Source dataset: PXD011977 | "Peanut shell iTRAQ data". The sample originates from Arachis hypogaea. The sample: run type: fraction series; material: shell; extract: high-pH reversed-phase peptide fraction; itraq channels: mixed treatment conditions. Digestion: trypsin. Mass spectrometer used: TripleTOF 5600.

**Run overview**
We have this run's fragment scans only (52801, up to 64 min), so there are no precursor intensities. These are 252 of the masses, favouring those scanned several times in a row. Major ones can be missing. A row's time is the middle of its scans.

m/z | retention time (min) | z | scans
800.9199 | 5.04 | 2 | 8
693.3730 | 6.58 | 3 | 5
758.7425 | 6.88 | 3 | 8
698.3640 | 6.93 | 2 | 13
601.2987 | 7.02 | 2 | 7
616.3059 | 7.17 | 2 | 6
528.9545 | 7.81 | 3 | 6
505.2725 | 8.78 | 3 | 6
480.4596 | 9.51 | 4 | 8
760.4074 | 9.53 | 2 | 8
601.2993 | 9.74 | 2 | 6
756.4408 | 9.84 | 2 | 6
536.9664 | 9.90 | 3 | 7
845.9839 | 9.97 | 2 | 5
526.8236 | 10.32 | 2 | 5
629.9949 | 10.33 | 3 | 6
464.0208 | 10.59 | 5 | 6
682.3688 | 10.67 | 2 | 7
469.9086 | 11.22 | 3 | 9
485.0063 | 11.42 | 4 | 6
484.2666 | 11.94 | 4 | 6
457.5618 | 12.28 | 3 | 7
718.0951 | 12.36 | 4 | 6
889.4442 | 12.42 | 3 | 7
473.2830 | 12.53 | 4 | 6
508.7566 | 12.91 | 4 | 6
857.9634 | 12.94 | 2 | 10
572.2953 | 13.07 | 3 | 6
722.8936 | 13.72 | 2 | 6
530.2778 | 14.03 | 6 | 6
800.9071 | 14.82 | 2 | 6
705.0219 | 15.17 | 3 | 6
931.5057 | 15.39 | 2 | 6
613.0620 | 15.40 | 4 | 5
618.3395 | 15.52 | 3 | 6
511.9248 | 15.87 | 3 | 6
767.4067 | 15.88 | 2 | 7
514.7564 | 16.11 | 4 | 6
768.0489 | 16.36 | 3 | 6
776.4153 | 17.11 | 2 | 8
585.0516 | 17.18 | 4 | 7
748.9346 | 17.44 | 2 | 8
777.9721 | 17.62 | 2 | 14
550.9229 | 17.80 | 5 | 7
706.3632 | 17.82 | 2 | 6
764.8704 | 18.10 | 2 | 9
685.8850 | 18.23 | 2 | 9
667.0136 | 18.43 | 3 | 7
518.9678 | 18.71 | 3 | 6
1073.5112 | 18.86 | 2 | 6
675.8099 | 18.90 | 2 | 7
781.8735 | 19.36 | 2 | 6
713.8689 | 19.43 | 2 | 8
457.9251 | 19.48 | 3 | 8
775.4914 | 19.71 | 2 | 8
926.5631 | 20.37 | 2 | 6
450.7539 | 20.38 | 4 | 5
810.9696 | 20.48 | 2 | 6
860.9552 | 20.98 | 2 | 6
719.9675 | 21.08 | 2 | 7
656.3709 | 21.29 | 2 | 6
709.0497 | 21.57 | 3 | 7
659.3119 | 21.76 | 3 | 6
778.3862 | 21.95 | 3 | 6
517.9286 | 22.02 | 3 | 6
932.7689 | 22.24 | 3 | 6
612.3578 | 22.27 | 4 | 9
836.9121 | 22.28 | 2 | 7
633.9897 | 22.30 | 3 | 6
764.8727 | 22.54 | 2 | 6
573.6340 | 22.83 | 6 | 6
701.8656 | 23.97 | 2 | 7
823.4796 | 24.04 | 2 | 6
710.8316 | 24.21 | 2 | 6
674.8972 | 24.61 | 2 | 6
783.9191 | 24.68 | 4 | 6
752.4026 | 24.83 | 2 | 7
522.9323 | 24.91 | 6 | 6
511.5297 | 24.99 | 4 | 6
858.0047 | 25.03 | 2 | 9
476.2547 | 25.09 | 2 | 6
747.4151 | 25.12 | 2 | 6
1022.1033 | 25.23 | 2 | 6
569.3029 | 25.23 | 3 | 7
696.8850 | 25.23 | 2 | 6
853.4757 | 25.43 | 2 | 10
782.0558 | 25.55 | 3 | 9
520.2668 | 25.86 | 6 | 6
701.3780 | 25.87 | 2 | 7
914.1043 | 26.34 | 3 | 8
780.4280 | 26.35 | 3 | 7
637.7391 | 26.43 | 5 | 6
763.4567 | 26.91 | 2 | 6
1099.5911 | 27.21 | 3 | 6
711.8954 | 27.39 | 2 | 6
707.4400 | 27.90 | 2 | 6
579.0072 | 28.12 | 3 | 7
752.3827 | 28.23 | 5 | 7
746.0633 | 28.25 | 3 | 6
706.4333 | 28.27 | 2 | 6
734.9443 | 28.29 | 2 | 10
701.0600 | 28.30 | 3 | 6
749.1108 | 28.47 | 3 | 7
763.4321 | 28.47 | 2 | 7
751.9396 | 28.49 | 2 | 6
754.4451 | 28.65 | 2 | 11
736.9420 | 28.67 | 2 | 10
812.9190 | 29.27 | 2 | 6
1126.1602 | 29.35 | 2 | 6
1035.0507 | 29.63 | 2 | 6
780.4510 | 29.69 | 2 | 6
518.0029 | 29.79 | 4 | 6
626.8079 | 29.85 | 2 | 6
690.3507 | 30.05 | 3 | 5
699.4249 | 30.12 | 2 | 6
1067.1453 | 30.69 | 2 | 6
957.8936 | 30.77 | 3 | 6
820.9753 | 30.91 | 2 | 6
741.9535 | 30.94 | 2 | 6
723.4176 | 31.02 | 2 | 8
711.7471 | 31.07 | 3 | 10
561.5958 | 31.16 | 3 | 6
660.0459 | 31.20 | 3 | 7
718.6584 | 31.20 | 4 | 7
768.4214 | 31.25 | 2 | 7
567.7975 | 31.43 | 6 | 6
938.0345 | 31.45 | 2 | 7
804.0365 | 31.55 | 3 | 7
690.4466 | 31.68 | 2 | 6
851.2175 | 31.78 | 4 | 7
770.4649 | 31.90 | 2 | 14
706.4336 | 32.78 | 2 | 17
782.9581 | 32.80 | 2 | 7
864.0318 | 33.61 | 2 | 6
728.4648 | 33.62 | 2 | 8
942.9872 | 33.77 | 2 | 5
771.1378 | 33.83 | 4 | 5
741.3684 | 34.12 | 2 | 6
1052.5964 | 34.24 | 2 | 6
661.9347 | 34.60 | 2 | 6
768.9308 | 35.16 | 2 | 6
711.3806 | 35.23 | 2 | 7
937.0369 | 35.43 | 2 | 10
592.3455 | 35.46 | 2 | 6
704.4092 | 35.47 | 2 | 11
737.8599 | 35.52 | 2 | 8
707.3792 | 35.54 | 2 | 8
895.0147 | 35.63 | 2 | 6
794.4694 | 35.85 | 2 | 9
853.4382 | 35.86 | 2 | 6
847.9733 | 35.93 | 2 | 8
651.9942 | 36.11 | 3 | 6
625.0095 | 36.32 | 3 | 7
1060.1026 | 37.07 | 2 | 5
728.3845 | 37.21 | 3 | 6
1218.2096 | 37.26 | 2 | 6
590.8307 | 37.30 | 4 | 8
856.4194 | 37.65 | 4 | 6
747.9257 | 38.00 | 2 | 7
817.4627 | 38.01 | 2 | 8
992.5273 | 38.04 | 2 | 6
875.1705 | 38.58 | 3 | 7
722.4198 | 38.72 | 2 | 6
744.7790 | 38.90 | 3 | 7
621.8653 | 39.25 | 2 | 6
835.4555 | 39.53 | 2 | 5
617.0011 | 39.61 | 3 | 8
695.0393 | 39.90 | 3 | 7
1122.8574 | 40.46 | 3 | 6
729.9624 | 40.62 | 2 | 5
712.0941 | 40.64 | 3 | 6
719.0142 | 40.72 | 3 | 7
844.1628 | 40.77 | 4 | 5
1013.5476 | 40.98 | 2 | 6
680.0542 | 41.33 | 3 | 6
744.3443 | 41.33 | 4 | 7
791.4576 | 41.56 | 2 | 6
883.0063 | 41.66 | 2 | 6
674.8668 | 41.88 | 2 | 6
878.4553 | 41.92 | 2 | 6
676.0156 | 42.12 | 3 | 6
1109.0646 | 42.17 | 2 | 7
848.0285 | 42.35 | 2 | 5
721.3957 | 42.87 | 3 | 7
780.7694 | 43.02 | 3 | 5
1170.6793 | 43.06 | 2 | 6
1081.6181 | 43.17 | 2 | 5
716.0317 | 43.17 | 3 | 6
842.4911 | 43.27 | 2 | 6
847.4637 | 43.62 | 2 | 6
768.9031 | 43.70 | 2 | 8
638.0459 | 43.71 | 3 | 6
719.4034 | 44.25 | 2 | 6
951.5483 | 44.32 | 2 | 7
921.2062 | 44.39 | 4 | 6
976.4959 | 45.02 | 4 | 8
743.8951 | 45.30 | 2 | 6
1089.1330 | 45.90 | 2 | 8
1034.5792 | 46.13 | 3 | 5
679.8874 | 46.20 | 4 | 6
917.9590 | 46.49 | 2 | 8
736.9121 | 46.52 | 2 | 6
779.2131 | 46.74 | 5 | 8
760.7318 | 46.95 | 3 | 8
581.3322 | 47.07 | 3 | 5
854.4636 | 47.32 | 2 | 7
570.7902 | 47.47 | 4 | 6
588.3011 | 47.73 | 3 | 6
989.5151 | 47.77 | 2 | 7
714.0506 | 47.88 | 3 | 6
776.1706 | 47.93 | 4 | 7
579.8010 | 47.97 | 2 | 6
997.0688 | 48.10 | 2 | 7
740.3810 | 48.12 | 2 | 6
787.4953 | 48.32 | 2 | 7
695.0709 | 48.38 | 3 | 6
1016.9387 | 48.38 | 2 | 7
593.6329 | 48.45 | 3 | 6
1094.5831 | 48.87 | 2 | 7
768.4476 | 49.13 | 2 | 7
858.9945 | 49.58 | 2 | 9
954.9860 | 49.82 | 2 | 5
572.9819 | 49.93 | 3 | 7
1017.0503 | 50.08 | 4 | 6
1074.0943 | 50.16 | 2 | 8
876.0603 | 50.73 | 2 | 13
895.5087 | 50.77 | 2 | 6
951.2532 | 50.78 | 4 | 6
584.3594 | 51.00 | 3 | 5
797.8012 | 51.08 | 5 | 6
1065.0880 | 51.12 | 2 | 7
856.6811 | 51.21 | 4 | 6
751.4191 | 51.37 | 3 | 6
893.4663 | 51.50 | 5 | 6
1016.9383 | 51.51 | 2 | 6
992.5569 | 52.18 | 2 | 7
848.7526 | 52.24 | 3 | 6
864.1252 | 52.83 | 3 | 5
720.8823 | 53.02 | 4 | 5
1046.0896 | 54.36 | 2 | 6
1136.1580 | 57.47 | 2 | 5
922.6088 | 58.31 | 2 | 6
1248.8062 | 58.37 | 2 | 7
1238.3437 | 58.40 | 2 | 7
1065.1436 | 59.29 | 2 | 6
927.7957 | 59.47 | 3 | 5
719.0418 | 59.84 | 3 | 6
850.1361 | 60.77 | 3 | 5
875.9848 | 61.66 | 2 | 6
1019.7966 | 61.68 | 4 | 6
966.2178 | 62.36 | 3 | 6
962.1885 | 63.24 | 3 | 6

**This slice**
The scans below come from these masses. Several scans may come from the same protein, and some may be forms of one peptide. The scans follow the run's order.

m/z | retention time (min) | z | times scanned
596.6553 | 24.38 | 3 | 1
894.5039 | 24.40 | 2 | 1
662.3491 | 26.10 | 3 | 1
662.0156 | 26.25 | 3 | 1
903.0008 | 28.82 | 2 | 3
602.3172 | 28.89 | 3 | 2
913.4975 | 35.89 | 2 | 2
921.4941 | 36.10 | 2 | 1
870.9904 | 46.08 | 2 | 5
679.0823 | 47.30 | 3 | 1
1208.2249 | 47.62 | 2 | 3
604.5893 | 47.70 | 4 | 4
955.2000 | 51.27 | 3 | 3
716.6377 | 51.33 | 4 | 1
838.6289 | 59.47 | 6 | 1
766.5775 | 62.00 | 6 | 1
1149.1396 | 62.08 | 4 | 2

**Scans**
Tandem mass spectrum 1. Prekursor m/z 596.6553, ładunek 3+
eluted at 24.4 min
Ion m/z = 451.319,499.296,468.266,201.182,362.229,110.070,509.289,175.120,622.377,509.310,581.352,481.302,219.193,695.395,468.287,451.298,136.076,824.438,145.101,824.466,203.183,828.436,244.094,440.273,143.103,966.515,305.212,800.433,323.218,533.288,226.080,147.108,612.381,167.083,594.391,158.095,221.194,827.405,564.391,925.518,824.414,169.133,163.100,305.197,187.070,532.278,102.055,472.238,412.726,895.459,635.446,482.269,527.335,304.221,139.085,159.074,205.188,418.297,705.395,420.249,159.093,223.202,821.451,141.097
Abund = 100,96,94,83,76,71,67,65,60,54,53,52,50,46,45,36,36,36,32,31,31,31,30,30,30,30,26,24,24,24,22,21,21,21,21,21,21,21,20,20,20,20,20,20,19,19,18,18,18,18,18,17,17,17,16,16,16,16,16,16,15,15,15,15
First choice: (itraq8)-GFLPSGPSEIPVQR (almost certain)
Peaks accounted for: y4 at 499.296, b1 at 362.229, y1 at 175.120, b3 at 622.377, b2 at 509.310, a2 at 481.302, cleaved tag at 305.212, y5 at 612.381, a3 at 594.391, y1-NH3 at 158.095, y8 at 925.518, immonium E at 102.055, y4-NH3 at 482.269

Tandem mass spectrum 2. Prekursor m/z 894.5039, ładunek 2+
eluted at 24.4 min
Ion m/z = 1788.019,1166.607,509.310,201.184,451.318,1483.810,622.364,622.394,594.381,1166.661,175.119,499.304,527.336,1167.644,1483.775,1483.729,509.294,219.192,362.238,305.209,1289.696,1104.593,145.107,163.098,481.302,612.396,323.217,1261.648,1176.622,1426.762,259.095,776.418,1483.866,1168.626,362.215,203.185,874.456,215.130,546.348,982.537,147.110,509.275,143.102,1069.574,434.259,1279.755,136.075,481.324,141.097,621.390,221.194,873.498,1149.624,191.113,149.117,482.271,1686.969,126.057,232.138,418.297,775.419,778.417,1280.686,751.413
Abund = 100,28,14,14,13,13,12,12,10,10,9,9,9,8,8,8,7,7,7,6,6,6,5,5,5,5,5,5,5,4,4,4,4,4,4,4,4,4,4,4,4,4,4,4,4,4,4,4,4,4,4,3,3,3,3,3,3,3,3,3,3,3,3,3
Same neutral mass as scan 1, in a different charge state and at about the same time. Recurring here: that scan's b1, b2, y1, y4 and y5.
First choice: (itraq8)-GFLPSGPSEIPVQR (almost certain)
Peaks accounted for: y11 at 1166.607, b2 at 509.310, b3 at 622.394, a3 at 594.381, y1 at 175.119, y4 at 499.304, b1 at 362.238, b10 at 1289.696, a2 at 481.302, y5 at 612.396, b9 at 1176.622, y13 at 1426.762, y9 at 982.537, y10 at 1069.574, y4-NH3 at 482.271

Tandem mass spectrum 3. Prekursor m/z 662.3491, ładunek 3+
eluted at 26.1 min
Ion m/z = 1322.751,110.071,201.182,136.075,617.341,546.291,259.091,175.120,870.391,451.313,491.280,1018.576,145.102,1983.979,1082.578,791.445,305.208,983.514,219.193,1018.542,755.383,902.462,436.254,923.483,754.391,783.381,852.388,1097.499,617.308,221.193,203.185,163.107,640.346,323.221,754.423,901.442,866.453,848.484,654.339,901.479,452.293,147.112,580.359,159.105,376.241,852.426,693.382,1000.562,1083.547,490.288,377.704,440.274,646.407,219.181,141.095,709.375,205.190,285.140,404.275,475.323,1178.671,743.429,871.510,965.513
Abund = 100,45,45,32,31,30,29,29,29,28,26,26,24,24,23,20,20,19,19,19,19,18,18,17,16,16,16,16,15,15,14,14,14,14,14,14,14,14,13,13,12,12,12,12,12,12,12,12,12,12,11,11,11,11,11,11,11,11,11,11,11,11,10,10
First choice: (itraq8)-EGYESLVFHATGVGGR picked at isotope +2 (almost certain)
Peaks accounted for: immonium H at 110.071, immonium Y at 136.075, y7 at 617.341, y6 at 546.291, y1 at 175.120, b2 at 491.280, b7 at 1082.578, b6 at 983.514, y8 at 754.391, b4 at 783.381, b5-H2O at 852.388, b3 at 654.339, y9 at 901.479, y8++ at 377.704, b6-H2O at 965.513

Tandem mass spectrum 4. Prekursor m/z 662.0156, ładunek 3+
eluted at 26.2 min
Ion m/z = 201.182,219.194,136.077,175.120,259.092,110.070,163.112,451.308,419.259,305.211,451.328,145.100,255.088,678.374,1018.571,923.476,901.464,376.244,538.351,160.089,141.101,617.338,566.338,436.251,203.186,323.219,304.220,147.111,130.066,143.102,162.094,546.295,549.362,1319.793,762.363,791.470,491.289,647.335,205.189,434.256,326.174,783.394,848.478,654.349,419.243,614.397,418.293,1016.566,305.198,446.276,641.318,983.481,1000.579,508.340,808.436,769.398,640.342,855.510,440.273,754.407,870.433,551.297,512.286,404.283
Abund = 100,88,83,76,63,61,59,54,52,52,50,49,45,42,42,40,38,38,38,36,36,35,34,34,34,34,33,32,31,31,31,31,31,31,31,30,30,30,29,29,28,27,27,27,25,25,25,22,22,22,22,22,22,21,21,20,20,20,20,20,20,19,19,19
First choice: (itraq8)-EGYESLVFHATGVGGR picked at isotope +1 (almost certain)
Peaks accounted for: immonium Y at 136.077, y1 at 175.120, immonium H at 110.070, y9 at 901.464, y7 at 617.338, y6 at 546.295, b1 at 434.256, b4 at 783.394, b3 at 654.349, b6 at 983.481, y8 at 754.407

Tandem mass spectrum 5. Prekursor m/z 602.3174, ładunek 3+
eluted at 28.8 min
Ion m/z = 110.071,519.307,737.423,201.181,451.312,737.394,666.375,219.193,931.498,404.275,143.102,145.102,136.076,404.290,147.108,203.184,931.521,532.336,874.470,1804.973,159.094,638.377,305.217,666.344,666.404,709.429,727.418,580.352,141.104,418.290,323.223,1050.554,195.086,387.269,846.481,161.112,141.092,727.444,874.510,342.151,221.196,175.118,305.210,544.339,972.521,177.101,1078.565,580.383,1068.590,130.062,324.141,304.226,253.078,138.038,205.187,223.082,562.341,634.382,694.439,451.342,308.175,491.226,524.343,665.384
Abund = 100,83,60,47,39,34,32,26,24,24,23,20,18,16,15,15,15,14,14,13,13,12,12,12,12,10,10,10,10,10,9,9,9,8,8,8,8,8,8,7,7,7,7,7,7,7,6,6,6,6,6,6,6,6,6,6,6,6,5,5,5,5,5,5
First choice: (itraq8)-VDFAHGFFEK(itraq8) (almost certain)
Peaks accounted for: immonium H at 110.071, b2 at 519.307, b4 at 737.423, y1 at 451.312, b3 at 666.375, b6 at 931.498, b1 at 404.275, y5 at 931.521, b5 at 874.470, prec at 1804.973, a3 at 638.377, y3-H2O at 709.429, y3 at 727.418, y2 at 580.352, y6-H2O at 1050.554, internal-HG at 195.086, a5 at 846.481, y4 at 874.510, cleaved tag at 305.210, b7 at 1078.565, y6 at 1068.590, y2-H2O at 562.341

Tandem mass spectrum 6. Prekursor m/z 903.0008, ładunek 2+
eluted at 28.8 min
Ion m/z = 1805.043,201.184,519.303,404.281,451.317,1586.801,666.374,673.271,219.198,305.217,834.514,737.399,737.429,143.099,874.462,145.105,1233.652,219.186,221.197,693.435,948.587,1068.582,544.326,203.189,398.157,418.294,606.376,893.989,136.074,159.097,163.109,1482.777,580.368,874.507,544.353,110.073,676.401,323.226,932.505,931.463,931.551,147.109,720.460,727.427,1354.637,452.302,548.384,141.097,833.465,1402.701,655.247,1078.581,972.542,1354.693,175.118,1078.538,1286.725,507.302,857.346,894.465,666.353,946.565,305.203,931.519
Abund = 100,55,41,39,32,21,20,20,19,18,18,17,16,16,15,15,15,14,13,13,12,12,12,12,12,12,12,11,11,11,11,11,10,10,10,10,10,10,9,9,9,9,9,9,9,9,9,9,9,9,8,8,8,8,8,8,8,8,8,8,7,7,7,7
Same neutral mass as scan 5, at another charge and at about the same time. Shared peaks include scan 5's b3, b5, b7, y1, y3, y4, y5 and y6.
First choice: (itraq8)-VDFAHGFFEK(itraq8) (almost certain)
Peaks accounted for: b2 at 519.303, b1 at 404.281, y1 at 451.317, b3 at 666.374, b4 at 737.399, b5 at 874.462, y6 at 1068.582, prec-H2O++ at 893.989, y2 at 580.368, y4 at 874.507, immonium H at 110.073, y3 at 727.427, b7 at 1078.581, b9 at 1354.693, prec-NH3++ at 894.465, y5 at 931.519

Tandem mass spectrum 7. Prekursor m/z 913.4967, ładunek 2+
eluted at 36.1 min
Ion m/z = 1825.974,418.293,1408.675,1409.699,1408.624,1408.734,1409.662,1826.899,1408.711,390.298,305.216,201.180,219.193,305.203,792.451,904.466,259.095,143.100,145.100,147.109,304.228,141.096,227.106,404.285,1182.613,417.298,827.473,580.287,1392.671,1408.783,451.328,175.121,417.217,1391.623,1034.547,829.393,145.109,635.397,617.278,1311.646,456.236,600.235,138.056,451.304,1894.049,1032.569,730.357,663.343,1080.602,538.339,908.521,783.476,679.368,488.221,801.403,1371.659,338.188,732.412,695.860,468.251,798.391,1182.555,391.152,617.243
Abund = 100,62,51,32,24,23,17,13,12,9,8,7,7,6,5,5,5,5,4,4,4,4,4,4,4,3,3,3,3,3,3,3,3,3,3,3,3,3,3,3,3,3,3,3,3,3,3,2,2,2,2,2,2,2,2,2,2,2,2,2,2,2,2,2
First choice: (itraq8)-IPEFNELVYQNR (almost certain)
Peaks accounted for: b1 at 418.293, y11 at 1408.675, a1 at 390.298, cleaved tag at 305.216, y6 at 792.451, y7-NH3 at 904.466, y9 at 1182.613, y4 at 580.287, y1 at 175.121, y3 at 417.217, b6 at 1034.547, y10 at 1311.646, y5 at 679.368

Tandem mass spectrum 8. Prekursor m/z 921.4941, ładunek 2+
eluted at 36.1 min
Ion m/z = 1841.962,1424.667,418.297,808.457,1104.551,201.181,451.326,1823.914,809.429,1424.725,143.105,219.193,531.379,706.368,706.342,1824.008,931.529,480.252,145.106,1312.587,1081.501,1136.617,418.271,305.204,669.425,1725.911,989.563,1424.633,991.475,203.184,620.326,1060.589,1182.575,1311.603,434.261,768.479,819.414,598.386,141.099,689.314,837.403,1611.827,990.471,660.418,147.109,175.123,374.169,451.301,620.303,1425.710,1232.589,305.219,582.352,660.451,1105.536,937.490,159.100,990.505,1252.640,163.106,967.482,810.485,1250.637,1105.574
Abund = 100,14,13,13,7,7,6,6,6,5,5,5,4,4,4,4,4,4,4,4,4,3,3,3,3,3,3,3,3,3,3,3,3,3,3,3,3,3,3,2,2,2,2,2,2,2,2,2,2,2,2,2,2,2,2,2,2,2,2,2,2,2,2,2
First choice: (itraq8)-LLETNNFPEFTGR (almost certain)
Peaks accounted for: prec at 1841.962, y12 at 1424.667, b1 at 418.297, b2 at 531.379, y6 at 706.342, y4 at 480.252, y9 at 1081.501, b7 at 1136.617, b6 at 989.563, y10 at 1182.575, y11 at 1311.603, y6-NH3 at 689.314, b3 at 660.418, y8 at 967.482

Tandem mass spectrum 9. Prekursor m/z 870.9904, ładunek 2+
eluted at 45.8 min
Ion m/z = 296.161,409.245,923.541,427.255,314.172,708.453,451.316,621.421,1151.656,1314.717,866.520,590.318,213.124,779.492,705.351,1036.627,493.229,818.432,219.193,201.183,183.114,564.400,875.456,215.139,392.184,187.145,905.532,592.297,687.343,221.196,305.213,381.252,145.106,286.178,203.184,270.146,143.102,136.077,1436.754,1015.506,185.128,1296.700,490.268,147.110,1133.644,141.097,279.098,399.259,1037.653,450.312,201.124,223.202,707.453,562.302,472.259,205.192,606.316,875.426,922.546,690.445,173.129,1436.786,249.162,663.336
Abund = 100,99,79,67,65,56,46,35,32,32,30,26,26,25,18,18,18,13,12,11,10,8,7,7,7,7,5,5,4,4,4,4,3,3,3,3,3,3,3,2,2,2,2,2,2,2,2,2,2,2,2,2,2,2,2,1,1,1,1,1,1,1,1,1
First choice: (ac)-AVTLYDLGSASGLK(itraq8) (almost certain)
Peaks accounted for: b3-H2O at 296.161, b4-H2O at 409.245, y7 at 923.541, b4 at 427.255, b3 at 314.172, y4 at 708.453, y1 at 451.316, y3 at 621.421, y9 at 1151.656, y10 at 1314.717, y6 at 866.520, b5 at 590.318, b2 at 213.124, y5 at 779.492, b6 at 705.351, y8 at 1036.627, internal-TLYD at 493.229, b7 at 818.432, internal-VT-H2O at 183.114, y2 at 564.400, b8 at 875.456, internal-TL at 215.139, internal-LYD at 392.184, internal-TL-CO at 187.145, y7-H2O at 905.532, b6-H2O at 687.343, cleaved tag at 305.213, a3 at 286.178, immonium Y at 136.077, b10-H2O at 1015.506, a2 at 185.128, y10-H2O at 1296.700, y9-H2O at 1133.644, internal-YD at 279.098, a4 at 399.259, internal-VT at 201.124, y4-H2O at 690.445, internal-VT-CO at 173.129

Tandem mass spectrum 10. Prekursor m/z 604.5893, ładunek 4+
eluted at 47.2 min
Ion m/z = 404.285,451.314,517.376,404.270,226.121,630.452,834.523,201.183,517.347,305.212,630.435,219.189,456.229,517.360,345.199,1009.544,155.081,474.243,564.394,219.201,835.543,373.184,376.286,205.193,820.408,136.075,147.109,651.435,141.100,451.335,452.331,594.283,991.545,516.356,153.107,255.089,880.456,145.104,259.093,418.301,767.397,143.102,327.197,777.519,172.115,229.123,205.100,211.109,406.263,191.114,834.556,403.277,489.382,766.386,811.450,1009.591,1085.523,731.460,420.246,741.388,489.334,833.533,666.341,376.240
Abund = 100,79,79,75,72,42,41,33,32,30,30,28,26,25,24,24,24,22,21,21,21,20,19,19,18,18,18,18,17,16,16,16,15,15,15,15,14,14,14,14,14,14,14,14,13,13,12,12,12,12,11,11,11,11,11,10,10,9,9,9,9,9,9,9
First choice: (itraq8)-VIIFGVPGAFTPTC(cam)SLK(itraq8) (almost certain)
Peaks accounted for: b1 at 404.285, y1 at 451.314, b3 at 630.452, b5 at 834.523, cleaved tag at 305.212, b2 at 517.360, y6 at 1009.544, y2 at 564.394, internal-PGAF at 373.184, a1 at 376.286, y3 at 651.435, y6-H2O at 991.545, b4 at 777.519, y4 at 811.450

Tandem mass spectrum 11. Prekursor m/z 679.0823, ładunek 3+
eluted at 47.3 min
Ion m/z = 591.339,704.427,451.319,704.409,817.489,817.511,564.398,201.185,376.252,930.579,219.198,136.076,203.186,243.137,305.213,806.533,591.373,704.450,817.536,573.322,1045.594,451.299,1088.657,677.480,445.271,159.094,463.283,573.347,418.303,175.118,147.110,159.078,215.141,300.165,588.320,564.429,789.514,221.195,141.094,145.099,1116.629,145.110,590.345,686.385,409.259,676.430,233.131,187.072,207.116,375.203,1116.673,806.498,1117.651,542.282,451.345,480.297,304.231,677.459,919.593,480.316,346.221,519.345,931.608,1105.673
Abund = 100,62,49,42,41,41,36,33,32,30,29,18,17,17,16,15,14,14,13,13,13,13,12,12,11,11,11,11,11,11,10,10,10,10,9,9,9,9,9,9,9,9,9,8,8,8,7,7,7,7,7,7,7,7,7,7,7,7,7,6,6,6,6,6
First choice: (itraq8)-ASQLLLN(deam)AIEILK(itraq8) (highly likely)
Peaks accounted for: b3 at 591.339, b4 at 704.427, y1 at 451.319, b5 at 817.511, y2 at 564.398, b1 at 376.252, b6 at 930.579, internal-IE at 243.137, cleaved tag at 305.213, y4 at 806.533, b3-H2O at 573.322, y5-H2O++ at 451.299, y7-NH3 at 1088.657, y3 at 677.480, b2-H2O at 445.271, b2 at 463.283, internal-N(deam)A-CO at 159.078, internal-IE-CO at 215.141, y4-NH3 at 789.514, a4 at 676.430, internal-N(deam)A at 187.072, b8 at 1116.673, y7 at 1105.673

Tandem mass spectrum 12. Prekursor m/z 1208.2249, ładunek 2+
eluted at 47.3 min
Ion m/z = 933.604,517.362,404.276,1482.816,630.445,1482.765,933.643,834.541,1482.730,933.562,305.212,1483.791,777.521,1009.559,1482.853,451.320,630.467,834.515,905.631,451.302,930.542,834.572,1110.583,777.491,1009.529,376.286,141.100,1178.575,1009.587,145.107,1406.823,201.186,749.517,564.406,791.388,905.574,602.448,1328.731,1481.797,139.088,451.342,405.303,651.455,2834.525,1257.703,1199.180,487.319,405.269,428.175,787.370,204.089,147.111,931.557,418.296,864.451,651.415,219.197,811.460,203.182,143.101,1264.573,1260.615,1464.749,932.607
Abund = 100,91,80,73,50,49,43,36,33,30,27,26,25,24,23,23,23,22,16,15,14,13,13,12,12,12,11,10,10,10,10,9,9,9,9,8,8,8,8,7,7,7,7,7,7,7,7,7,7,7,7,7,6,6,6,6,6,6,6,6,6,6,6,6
The same neutral mass as scan 10, at another charge and at about the same time. Recurring here: scan 10's b2, b3, b4, b5, y1, y2, y4 and y6.
First choice: (itraq8)-VIIFGVPGAFTPTC(cam)SLK(itraq8) (almost certain)
Peaks accounted for: b6 at 933.604, b2 at 517.362, b1 at 404.276, y11 at 1482.816, b3 at 630.445, b5 at 834.541, cleaved tag at 305.212, b4 at 777.521, y6 at 1009.559, y1 at 451.320, a1 at 376.286, b11 at 1406.823, a4 at 749.517, y2 at 564.406, a3 at 602.448, y9 at 1328.731, y8 at 1257.703, prec-H2O++ at 1199.180, y4 at 811.460

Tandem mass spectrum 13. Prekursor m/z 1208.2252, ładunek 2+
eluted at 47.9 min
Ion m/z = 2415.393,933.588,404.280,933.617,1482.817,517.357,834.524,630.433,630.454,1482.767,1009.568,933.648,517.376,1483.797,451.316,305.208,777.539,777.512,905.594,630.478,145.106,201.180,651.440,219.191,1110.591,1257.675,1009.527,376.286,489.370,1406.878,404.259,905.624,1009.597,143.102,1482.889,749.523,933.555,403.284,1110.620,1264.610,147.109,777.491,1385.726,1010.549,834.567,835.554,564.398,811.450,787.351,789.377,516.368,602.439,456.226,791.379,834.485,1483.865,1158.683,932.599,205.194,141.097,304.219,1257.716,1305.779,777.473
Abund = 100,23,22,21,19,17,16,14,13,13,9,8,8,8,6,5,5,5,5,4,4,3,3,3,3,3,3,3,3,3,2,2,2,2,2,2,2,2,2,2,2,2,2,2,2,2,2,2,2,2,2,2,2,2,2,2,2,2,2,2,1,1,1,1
Same precursor as scan 12. Shared peaks include that scan's b5, b6, y1, y2, y4, y6, y8 and y11.
First choice: (itraq8)-VIIFGVPGAFTPTC(cam)SLK(itraq8) (almost certain)
Peaks accounted for: prec at 2415.393, b1 at 404.280, b6 at 933.617, y11 at 1482.817, b2 at 517.357, b5 at 834.524, b3 at 630.454, y6 at 1009.568, y1 at 451.316, b4 at 777.512, y3 at 651.440, y8 at 1257.675, a1 at 376.286, a2 at 489.370, a4 at 749.523, y7 at 1110.620, y10 at 1385.726, y2 at 564.398, y4 at 811.450, b10 at 1305.779

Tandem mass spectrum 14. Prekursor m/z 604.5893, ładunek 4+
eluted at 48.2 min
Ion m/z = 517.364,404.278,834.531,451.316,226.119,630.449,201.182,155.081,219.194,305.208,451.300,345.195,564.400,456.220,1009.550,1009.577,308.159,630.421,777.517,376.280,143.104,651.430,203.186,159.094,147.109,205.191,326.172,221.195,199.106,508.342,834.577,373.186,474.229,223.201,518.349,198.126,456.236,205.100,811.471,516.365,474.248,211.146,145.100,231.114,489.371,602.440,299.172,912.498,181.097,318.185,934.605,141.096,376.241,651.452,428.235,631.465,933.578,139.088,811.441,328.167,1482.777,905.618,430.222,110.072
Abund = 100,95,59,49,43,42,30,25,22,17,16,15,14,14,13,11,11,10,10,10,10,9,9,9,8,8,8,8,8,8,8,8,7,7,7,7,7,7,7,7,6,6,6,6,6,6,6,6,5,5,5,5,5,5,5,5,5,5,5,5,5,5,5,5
Same precursor as scan 10. Recurring here: that scan's b1, b2, b3, b4, b5, y1, y2 and y3.
First choice: (itraq8)-VIIFGVPGAFTPTC(cam)SLK(itraq8) (almost certain)
Peaks accounted for: b2 at 517.364, b1 at 404.278, b5 at 834.531, y1 at 451.316, internal-PGA at 226.119, b3 at 630.449, internal-PG at 155.081, y2 at 564.400, y6 at 1009.577, b4 at 777.517, a1 at 376.280, y3 at 651.430, internal-TP at 199.106, internal-PGAF at 373.186, y4 at 811.471, a2 at 489.371, y5 at 912.498, internal-TP-H2O at 181.097, y13-NH3++ at 811.441, y11 at 1482.777

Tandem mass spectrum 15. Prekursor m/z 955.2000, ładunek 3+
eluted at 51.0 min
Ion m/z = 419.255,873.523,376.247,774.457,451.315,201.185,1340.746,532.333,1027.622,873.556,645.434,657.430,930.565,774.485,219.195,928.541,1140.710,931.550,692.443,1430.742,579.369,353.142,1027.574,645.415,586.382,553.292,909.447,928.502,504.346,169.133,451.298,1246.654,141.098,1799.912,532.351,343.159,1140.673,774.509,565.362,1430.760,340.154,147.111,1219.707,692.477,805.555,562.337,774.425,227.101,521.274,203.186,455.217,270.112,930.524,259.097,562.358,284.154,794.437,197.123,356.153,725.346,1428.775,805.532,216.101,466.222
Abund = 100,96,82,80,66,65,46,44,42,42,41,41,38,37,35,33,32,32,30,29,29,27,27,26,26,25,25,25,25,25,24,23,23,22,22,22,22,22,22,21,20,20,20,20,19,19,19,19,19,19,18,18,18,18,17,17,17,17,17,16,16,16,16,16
First choice: (itraq8)-APIAVGDVIPDGTLAFLDNDNK(itraq8) (highly likely)
Peaks accounted for: b1 at 376.247, y1 at 451.315, b8 at 1027.622, b4 at 657.430, b7 at 928.541, b9 at 1140.710, b3 at 586.382, y5 at 909.447, internal-LDN at 343.159, y2 at 565.362, y4 at 794.437

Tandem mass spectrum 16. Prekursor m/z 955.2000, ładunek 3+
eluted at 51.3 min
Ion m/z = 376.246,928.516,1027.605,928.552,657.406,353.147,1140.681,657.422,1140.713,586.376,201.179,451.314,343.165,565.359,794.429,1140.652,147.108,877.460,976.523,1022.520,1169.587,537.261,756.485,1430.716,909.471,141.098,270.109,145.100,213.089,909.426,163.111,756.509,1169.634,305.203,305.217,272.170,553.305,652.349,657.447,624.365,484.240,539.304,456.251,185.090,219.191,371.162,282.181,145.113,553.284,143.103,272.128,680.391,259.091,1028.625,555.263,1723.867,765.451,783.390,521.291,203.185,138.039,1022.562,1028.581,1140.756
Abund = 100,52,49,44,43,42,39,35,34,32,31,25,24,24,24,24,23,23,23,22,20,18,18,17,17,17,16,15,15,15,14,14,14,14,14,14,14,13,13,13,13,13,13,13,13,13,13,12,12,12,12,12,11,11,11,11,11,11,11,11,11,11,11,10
Same precursor as scan 15 and at about the same time. The peaks in common include that scan's b1, b3, b4, b7, b8, y1, y2 and y4.
First choice: (itraq8)-APIAVGDVIPDGTLAFLDNDNK(itraq8) (almost certain)
Peaks accounted for: b1 at 376.246, b8 at 1027.605, b7 at 928.552, b9 at 1140.681, b4 at 657.422, b3 at 586.376, y1 at 451.314, y2 at 565.359, y4 at 794.429, y7 at 1169.587, b5 at 756.485, y5 at 909.471, internal-PDG at 270.109, internal-PDGTL at 484.240, internal-PIA at 282.181, y3 at 680.391, y13 at 1723.867, y6 at 1022.562

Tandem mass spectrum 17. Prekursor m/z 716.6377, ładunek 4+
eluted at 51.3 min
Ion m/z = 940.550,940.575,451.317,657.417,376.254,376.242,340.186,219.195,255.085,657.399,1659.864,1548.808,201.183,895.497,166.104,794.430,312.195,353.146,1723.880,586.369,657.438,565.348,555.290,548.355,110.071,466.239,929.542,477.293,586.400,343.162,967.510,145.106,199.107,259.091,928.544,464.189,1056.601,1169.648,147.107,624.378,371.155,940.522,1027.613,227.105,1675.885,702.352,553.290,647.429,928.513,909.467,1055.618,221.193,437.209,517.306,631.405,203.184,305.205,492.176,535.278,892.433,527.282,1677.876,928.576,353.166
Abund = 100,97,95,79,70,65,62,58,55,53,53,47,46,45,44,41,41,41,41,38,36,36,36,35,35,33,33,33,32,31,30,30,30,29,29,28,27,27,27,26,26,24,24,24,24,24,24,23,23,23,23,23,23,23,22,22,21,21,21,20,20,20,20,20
The same neutral mass as scan 15, at another charge and at about the same time. Recurring here: scan 15's b1, b4, b7, b8, y1, y4 and y5.
First choice: (itraq8)-APIAVGDVIPDGTLAFLDNDNK(itraq8) (highly likely)
Peaks accounted for: y1 at 451.317, b4 at 657.417, b1 at 376.254, y4 at 794.430, y13 at 1723.880, b7 isotope at 929.542, b7 at 928.544, b8 at 1027.613, y5 at 909.467, y5-NH3 at 892.433

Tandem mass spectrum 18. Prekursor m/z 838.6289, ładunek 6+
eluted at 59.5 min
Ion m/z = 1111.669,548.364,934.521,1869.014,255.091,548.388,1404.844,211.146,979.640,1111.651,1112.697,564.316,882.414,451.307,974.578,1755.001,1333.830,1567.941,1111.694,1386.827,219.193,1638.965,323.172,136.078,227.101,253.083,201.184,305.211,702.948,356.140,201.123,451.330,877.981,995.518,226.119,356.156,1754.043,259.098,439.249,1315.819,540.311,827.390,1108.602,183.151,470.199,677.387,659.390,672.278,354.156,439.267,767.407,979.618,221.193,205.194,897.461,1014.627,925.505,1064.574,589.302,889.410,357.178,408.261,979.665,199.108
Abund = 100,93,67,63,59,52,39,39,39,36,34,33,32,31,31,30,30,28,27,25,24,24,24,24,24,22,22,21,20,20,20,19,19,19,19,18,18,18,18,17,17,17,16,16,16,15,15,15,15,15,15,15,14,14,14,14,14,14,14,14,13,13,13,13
First choice: (itraq8)-K(itraq8)IEPGLSAYADNPEEAAESLIPLLDEAQDIIPPQLQPK(itraq8) picked at isotope +1 (about even); alternatively (itraq8)-K(itraq8)IEPGLSAYADN(deam)PEEAAESLIPLLDEAQDIIPPQLQPK(itraq8) (less likely)
Either deamidation, or the instrument picked a heavier isotope.
Peaks accounted for under the best match: y7 at 1111.669, y2 at 548.364, b12++ at 934.521, b8 at 1404.844, b3 at 979.640, internal-PPQLQ at 564.316, b7 at 1333.830, b9 at 1567.941, b10 at 1638.965, internal-PPQ at 323.172, immonium Y at 136.078, cleaved tag at 305.211, b8++ at 702.948, b7-H2O at 1315.819, y3-NH3 at 659.390, y6 at 1014.627, b12-H2O++ at 925.505, internal-PGLSAY at 589.302, internal-QDI at 357.178

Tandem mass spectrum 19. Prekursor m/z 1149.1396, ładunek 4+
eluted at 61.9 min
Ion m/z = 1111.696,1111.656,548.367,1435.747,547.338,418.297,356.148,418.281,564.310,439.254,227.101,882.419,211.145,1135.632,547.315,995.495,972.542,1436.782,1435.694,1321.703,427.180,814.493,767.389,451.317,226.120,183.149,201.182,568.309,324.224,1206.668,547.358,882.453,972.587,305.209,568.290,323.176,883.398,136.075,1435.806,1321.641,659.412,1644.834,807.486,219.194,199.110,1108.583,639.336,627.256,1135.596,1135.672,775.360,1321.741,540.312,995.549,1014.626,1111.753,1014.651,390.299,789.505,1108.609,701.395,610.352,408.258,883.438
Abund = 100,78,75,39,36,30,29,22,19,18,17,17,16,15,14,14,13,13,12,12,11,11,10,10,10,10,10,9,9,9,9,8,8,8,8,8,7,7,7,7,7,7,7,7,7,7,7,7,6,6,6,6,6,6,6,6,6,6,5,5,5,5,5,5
First choice: (itraq8)-IEPGLSAYADNPEEAAESLIPLLDEAQDIIPPQLQPK(itraq8) (highly likely)
Peaks accounted for: y7 at 1111.696, y2 at 548.367, b11 at 1435.747, b2 at 547.338, b1 at 418.297, internal-PEE at 356.148, internal-PLLD at 439.254, internal-EP at 227.101, internal-IP at 211.145, b8 at 1135.632, b10 at 1321.703, internal-PEEA at 427.180, b5 at 814.493, y1 at 451.317, internal-PQ at 226.120, internal-IP-CO at 183.149, b9 at 1206.668, immonium Y at 136.075, y3-NH3 at 659.412, b13-NH3 at 1644.834, internal-EP-CO at 199.110, internal-PLLDEA at 639.336, y6 at 1014.626, a1 at 390.299, y4 at 789.505

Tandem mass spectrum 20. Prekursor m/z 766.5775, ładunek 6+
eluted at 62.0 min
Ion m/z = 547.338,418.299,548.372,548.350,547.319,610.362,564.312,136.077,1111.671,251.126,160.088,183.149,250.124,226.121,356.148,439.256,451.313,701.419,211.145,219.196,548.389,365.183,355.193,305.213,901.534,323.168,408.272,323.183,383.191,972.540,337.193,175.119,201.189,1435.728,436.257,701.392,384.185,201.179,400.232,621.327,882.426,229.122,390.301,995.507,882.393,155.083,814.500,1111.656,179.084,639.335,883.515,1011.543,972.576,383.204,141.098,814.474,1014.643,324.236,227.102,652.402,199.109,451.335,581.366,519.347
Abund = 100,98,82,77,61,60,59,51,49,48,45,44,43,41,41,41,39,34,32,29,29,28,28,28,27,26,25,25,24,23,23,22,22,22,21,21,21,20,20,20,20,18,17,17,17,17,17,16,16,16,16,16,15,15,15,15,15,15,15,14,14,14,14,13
First choice: (itraq8)-IEPGLSAYADNPEEAAESLIPLLDEAQDIIPPQLQPK(itraq8) picked at isotope +1 (more likely than not); alternatively (itraq8)-IEPGLSAYADNPEEAAESLIPLLDEAQ(deam)DIIPPQLQPK(itraq8) (less likely); alternatively (itraq8)-IEPGLSAYADN(deam)PEEAAESLIPLLDEAQDIIPPQLQPK(itraq8) (less likely)
Either deamidation, or the instrument picked a heavier isotope.
Peaks accounted for under the best match: b2 at 547.338, b1 at 418.299, y2 at 548.372, internal-PPQLQ at 564.312, immonium Y at 136.077, y7 at 1111.671, internal-PEE at 356.148, internal-PLLD at 439.256, y1 at 451.313, b4 at 701.419, cleaved tag at 305.213, b6 at 901.534, b11 at 1435.728, internal-IPPQ at 436.257, a1 at 390.301, b5 at 814.500, internal-PLLDEA at 639.335, b6-H2O at 883.515, b7 at 972.576, y6 at 1014.643, a2 at 519.347

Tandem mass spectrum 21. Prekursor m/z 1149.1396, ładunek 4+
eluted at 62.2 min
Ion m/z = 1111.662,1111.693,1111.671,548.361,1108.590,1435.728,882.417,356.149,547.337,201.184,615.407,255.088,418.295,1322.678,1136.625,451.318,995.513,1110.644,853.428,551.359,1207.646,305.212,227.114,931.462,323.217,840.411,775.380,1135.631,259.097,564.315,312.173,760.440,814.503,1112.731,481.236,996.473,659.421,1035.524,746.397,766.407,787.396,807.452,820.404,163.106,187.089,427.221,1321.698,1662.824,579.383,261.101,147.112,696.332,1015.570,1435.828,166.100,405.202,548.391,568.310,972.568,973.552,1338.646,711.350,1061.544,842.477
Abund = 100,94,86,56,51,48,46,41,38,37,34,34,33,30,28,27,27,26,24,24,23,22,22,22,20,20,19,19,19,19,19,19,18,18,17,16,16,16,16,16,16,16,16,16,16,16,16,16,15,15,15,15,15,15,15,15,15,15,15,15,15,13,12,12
The same precursor as scan 19 and at about the same time. Recurring here: that scan's b2, b5, b8, b10, b11, y1, y2 and y7.
First choice: (itraq8)-IEPGLSAYADNPEEAAESLIPLLDEAQDIIPPQLQPK(itraq8) (highly likely)
Peaks accounted for: y7 at 1111.671, y2 at 548.361, b11 at 1435.728, b2 at 547.337, b1 at 418.295, y1 at 451.318, cleaved tag at 305.212, b8 at 1135.631, internal-PPQLQ at 564.315, b5 at 814.503, b10 at 1321.698, y10-NH3 at 1435.828, b7 at 972.568

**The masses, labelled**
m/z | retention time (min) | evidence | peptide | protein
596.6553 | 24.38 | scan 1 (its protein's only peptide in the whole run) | (itraq8)-GFLPSGPSEIPVQR | sterol 3beta-glucosyltransferase (A0A445ECG6) (rests on one peptide)
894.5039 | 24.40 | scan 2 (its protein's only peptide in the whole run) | (itraq8)-GFLPSGPSEIPVQR | sterol 3beta-glucosyltransferase (A0A445ECG6) (rests on one peptide)
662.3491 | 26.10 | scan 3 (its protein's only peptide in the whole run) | (itraq8)-EGYESLVFHATGVGGR picked at isotope +2 | Uncharacterized protein (A0A445EXA4) (rests on one peptide)
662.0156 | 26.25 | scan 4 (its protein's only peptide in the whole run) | (itraq8)-EGYESLVFHATGVGGR picked at isotope +1 | Uncharacterized protein (A0A445EXA4) (rests on one peptide)
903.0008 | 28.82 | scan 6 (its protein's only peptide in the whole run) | (itraq8)-VDFAHGFFEK(itraq8) | 60s ribosomal protein L1 (A0A0A6ZDS7) (rests on one peptide)
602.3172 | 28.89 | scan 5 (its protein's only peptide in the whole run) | (itraq8)-VDFAHGFFEK(itraq8) | 60s ribosomal protein L1 (A0A0A6ZDS7) (rests on one peptide)
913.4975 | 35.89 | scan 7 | (itraq8)-IPEFNELVYQNR | glutamate synthase (NADH) (A0A445CAS1)
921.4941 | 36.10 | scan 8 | (itraq8)-LLETNNFPEFTGR | glutamate synthase (NADH) (A0A445CAS1)
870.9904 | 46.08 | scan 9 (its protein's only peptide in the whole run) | (ac)-AVTLYDLGSASGLK(itraq8) | OCEL domain-containing protein (A0A445BPG3) (rests on one peptide)
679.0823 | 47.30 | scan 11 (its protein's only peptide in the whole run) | (itraq8)-ASQLLLN(deam)AIEILK(itraq8) | DNA-directed RNA polymerase RpoA/D/Rpb3-type domain-containing protein (A0A444ZJ00) (rests on one peptide)
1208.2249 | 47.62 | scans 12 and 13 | (itraq8)-VIIFGVPGAFTPTC(cam)SLK(itraq8) | Glutaredoxin-dependent peroxiredoxin (Q06H32)
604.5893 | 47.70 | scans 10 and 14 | (itraq8)-VIIFGVPGAFTPTC(cam)SLK(itraq8) | Glutaredoxin-dependent peroxiredoxin (Q06H32)
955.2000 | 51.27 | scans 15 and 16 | (itraq8)-APIAVGDVIPDGTLAFLDNDNK(itraq8) | Glutaredoxin-dependent peroxiredoxin (Q06H32)
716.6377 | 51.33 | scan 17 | (itraq8)-APIAVGDVIPDGTLAFLDNDNK(itraq8) | Glutaredoxin-dependent peroxiredoxin (Q06H32)
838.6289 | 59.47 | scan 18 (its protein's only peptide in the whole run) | (itraq8)-K(itraq8)IEPGLSAYADNPEEAAESLIPLLDEAQDIIPPQLQPK(itraq8) picked at isotope +1 (only a guess) | Apyrase (A0A444YRM9), if the peptide is right (rests on one peptide)
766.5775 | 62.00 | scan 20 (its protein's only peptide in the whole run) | (itraq8)-IEPGLSAYADNPEEAAESLIPLLDEAQDIIPPQLQPK(itraq8) picked at isotope +1 (uncertain) | Apyrase (A0A444YRM9) (rests on one peptide)
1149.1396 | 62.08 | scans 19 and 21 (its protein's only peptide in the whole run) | (itraq8)-IEPGLSAYADNPEEAAESLIPLLDEAQDIIPPQLQPK(itraq8) | Apyrase (A0A444YRM9) (rests on one peptide)

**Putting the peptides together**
- Scans 7 and 8: 2 peptides of glutamate synthase (NADH) (Ahy_A07g034061, A0A445CAS1). These scans cover residues 1833-1844 and 1852-1864 of its 2283 residues.
- Scans 10, 12, 13, 14, 15, 16 and 17: 2 peptides of Glutaredoxin-dependent peroxiredoxin (Ahy_B05g074802, Q06H32). These scans cover residues 2-23 and 38-54 of its 162 residues.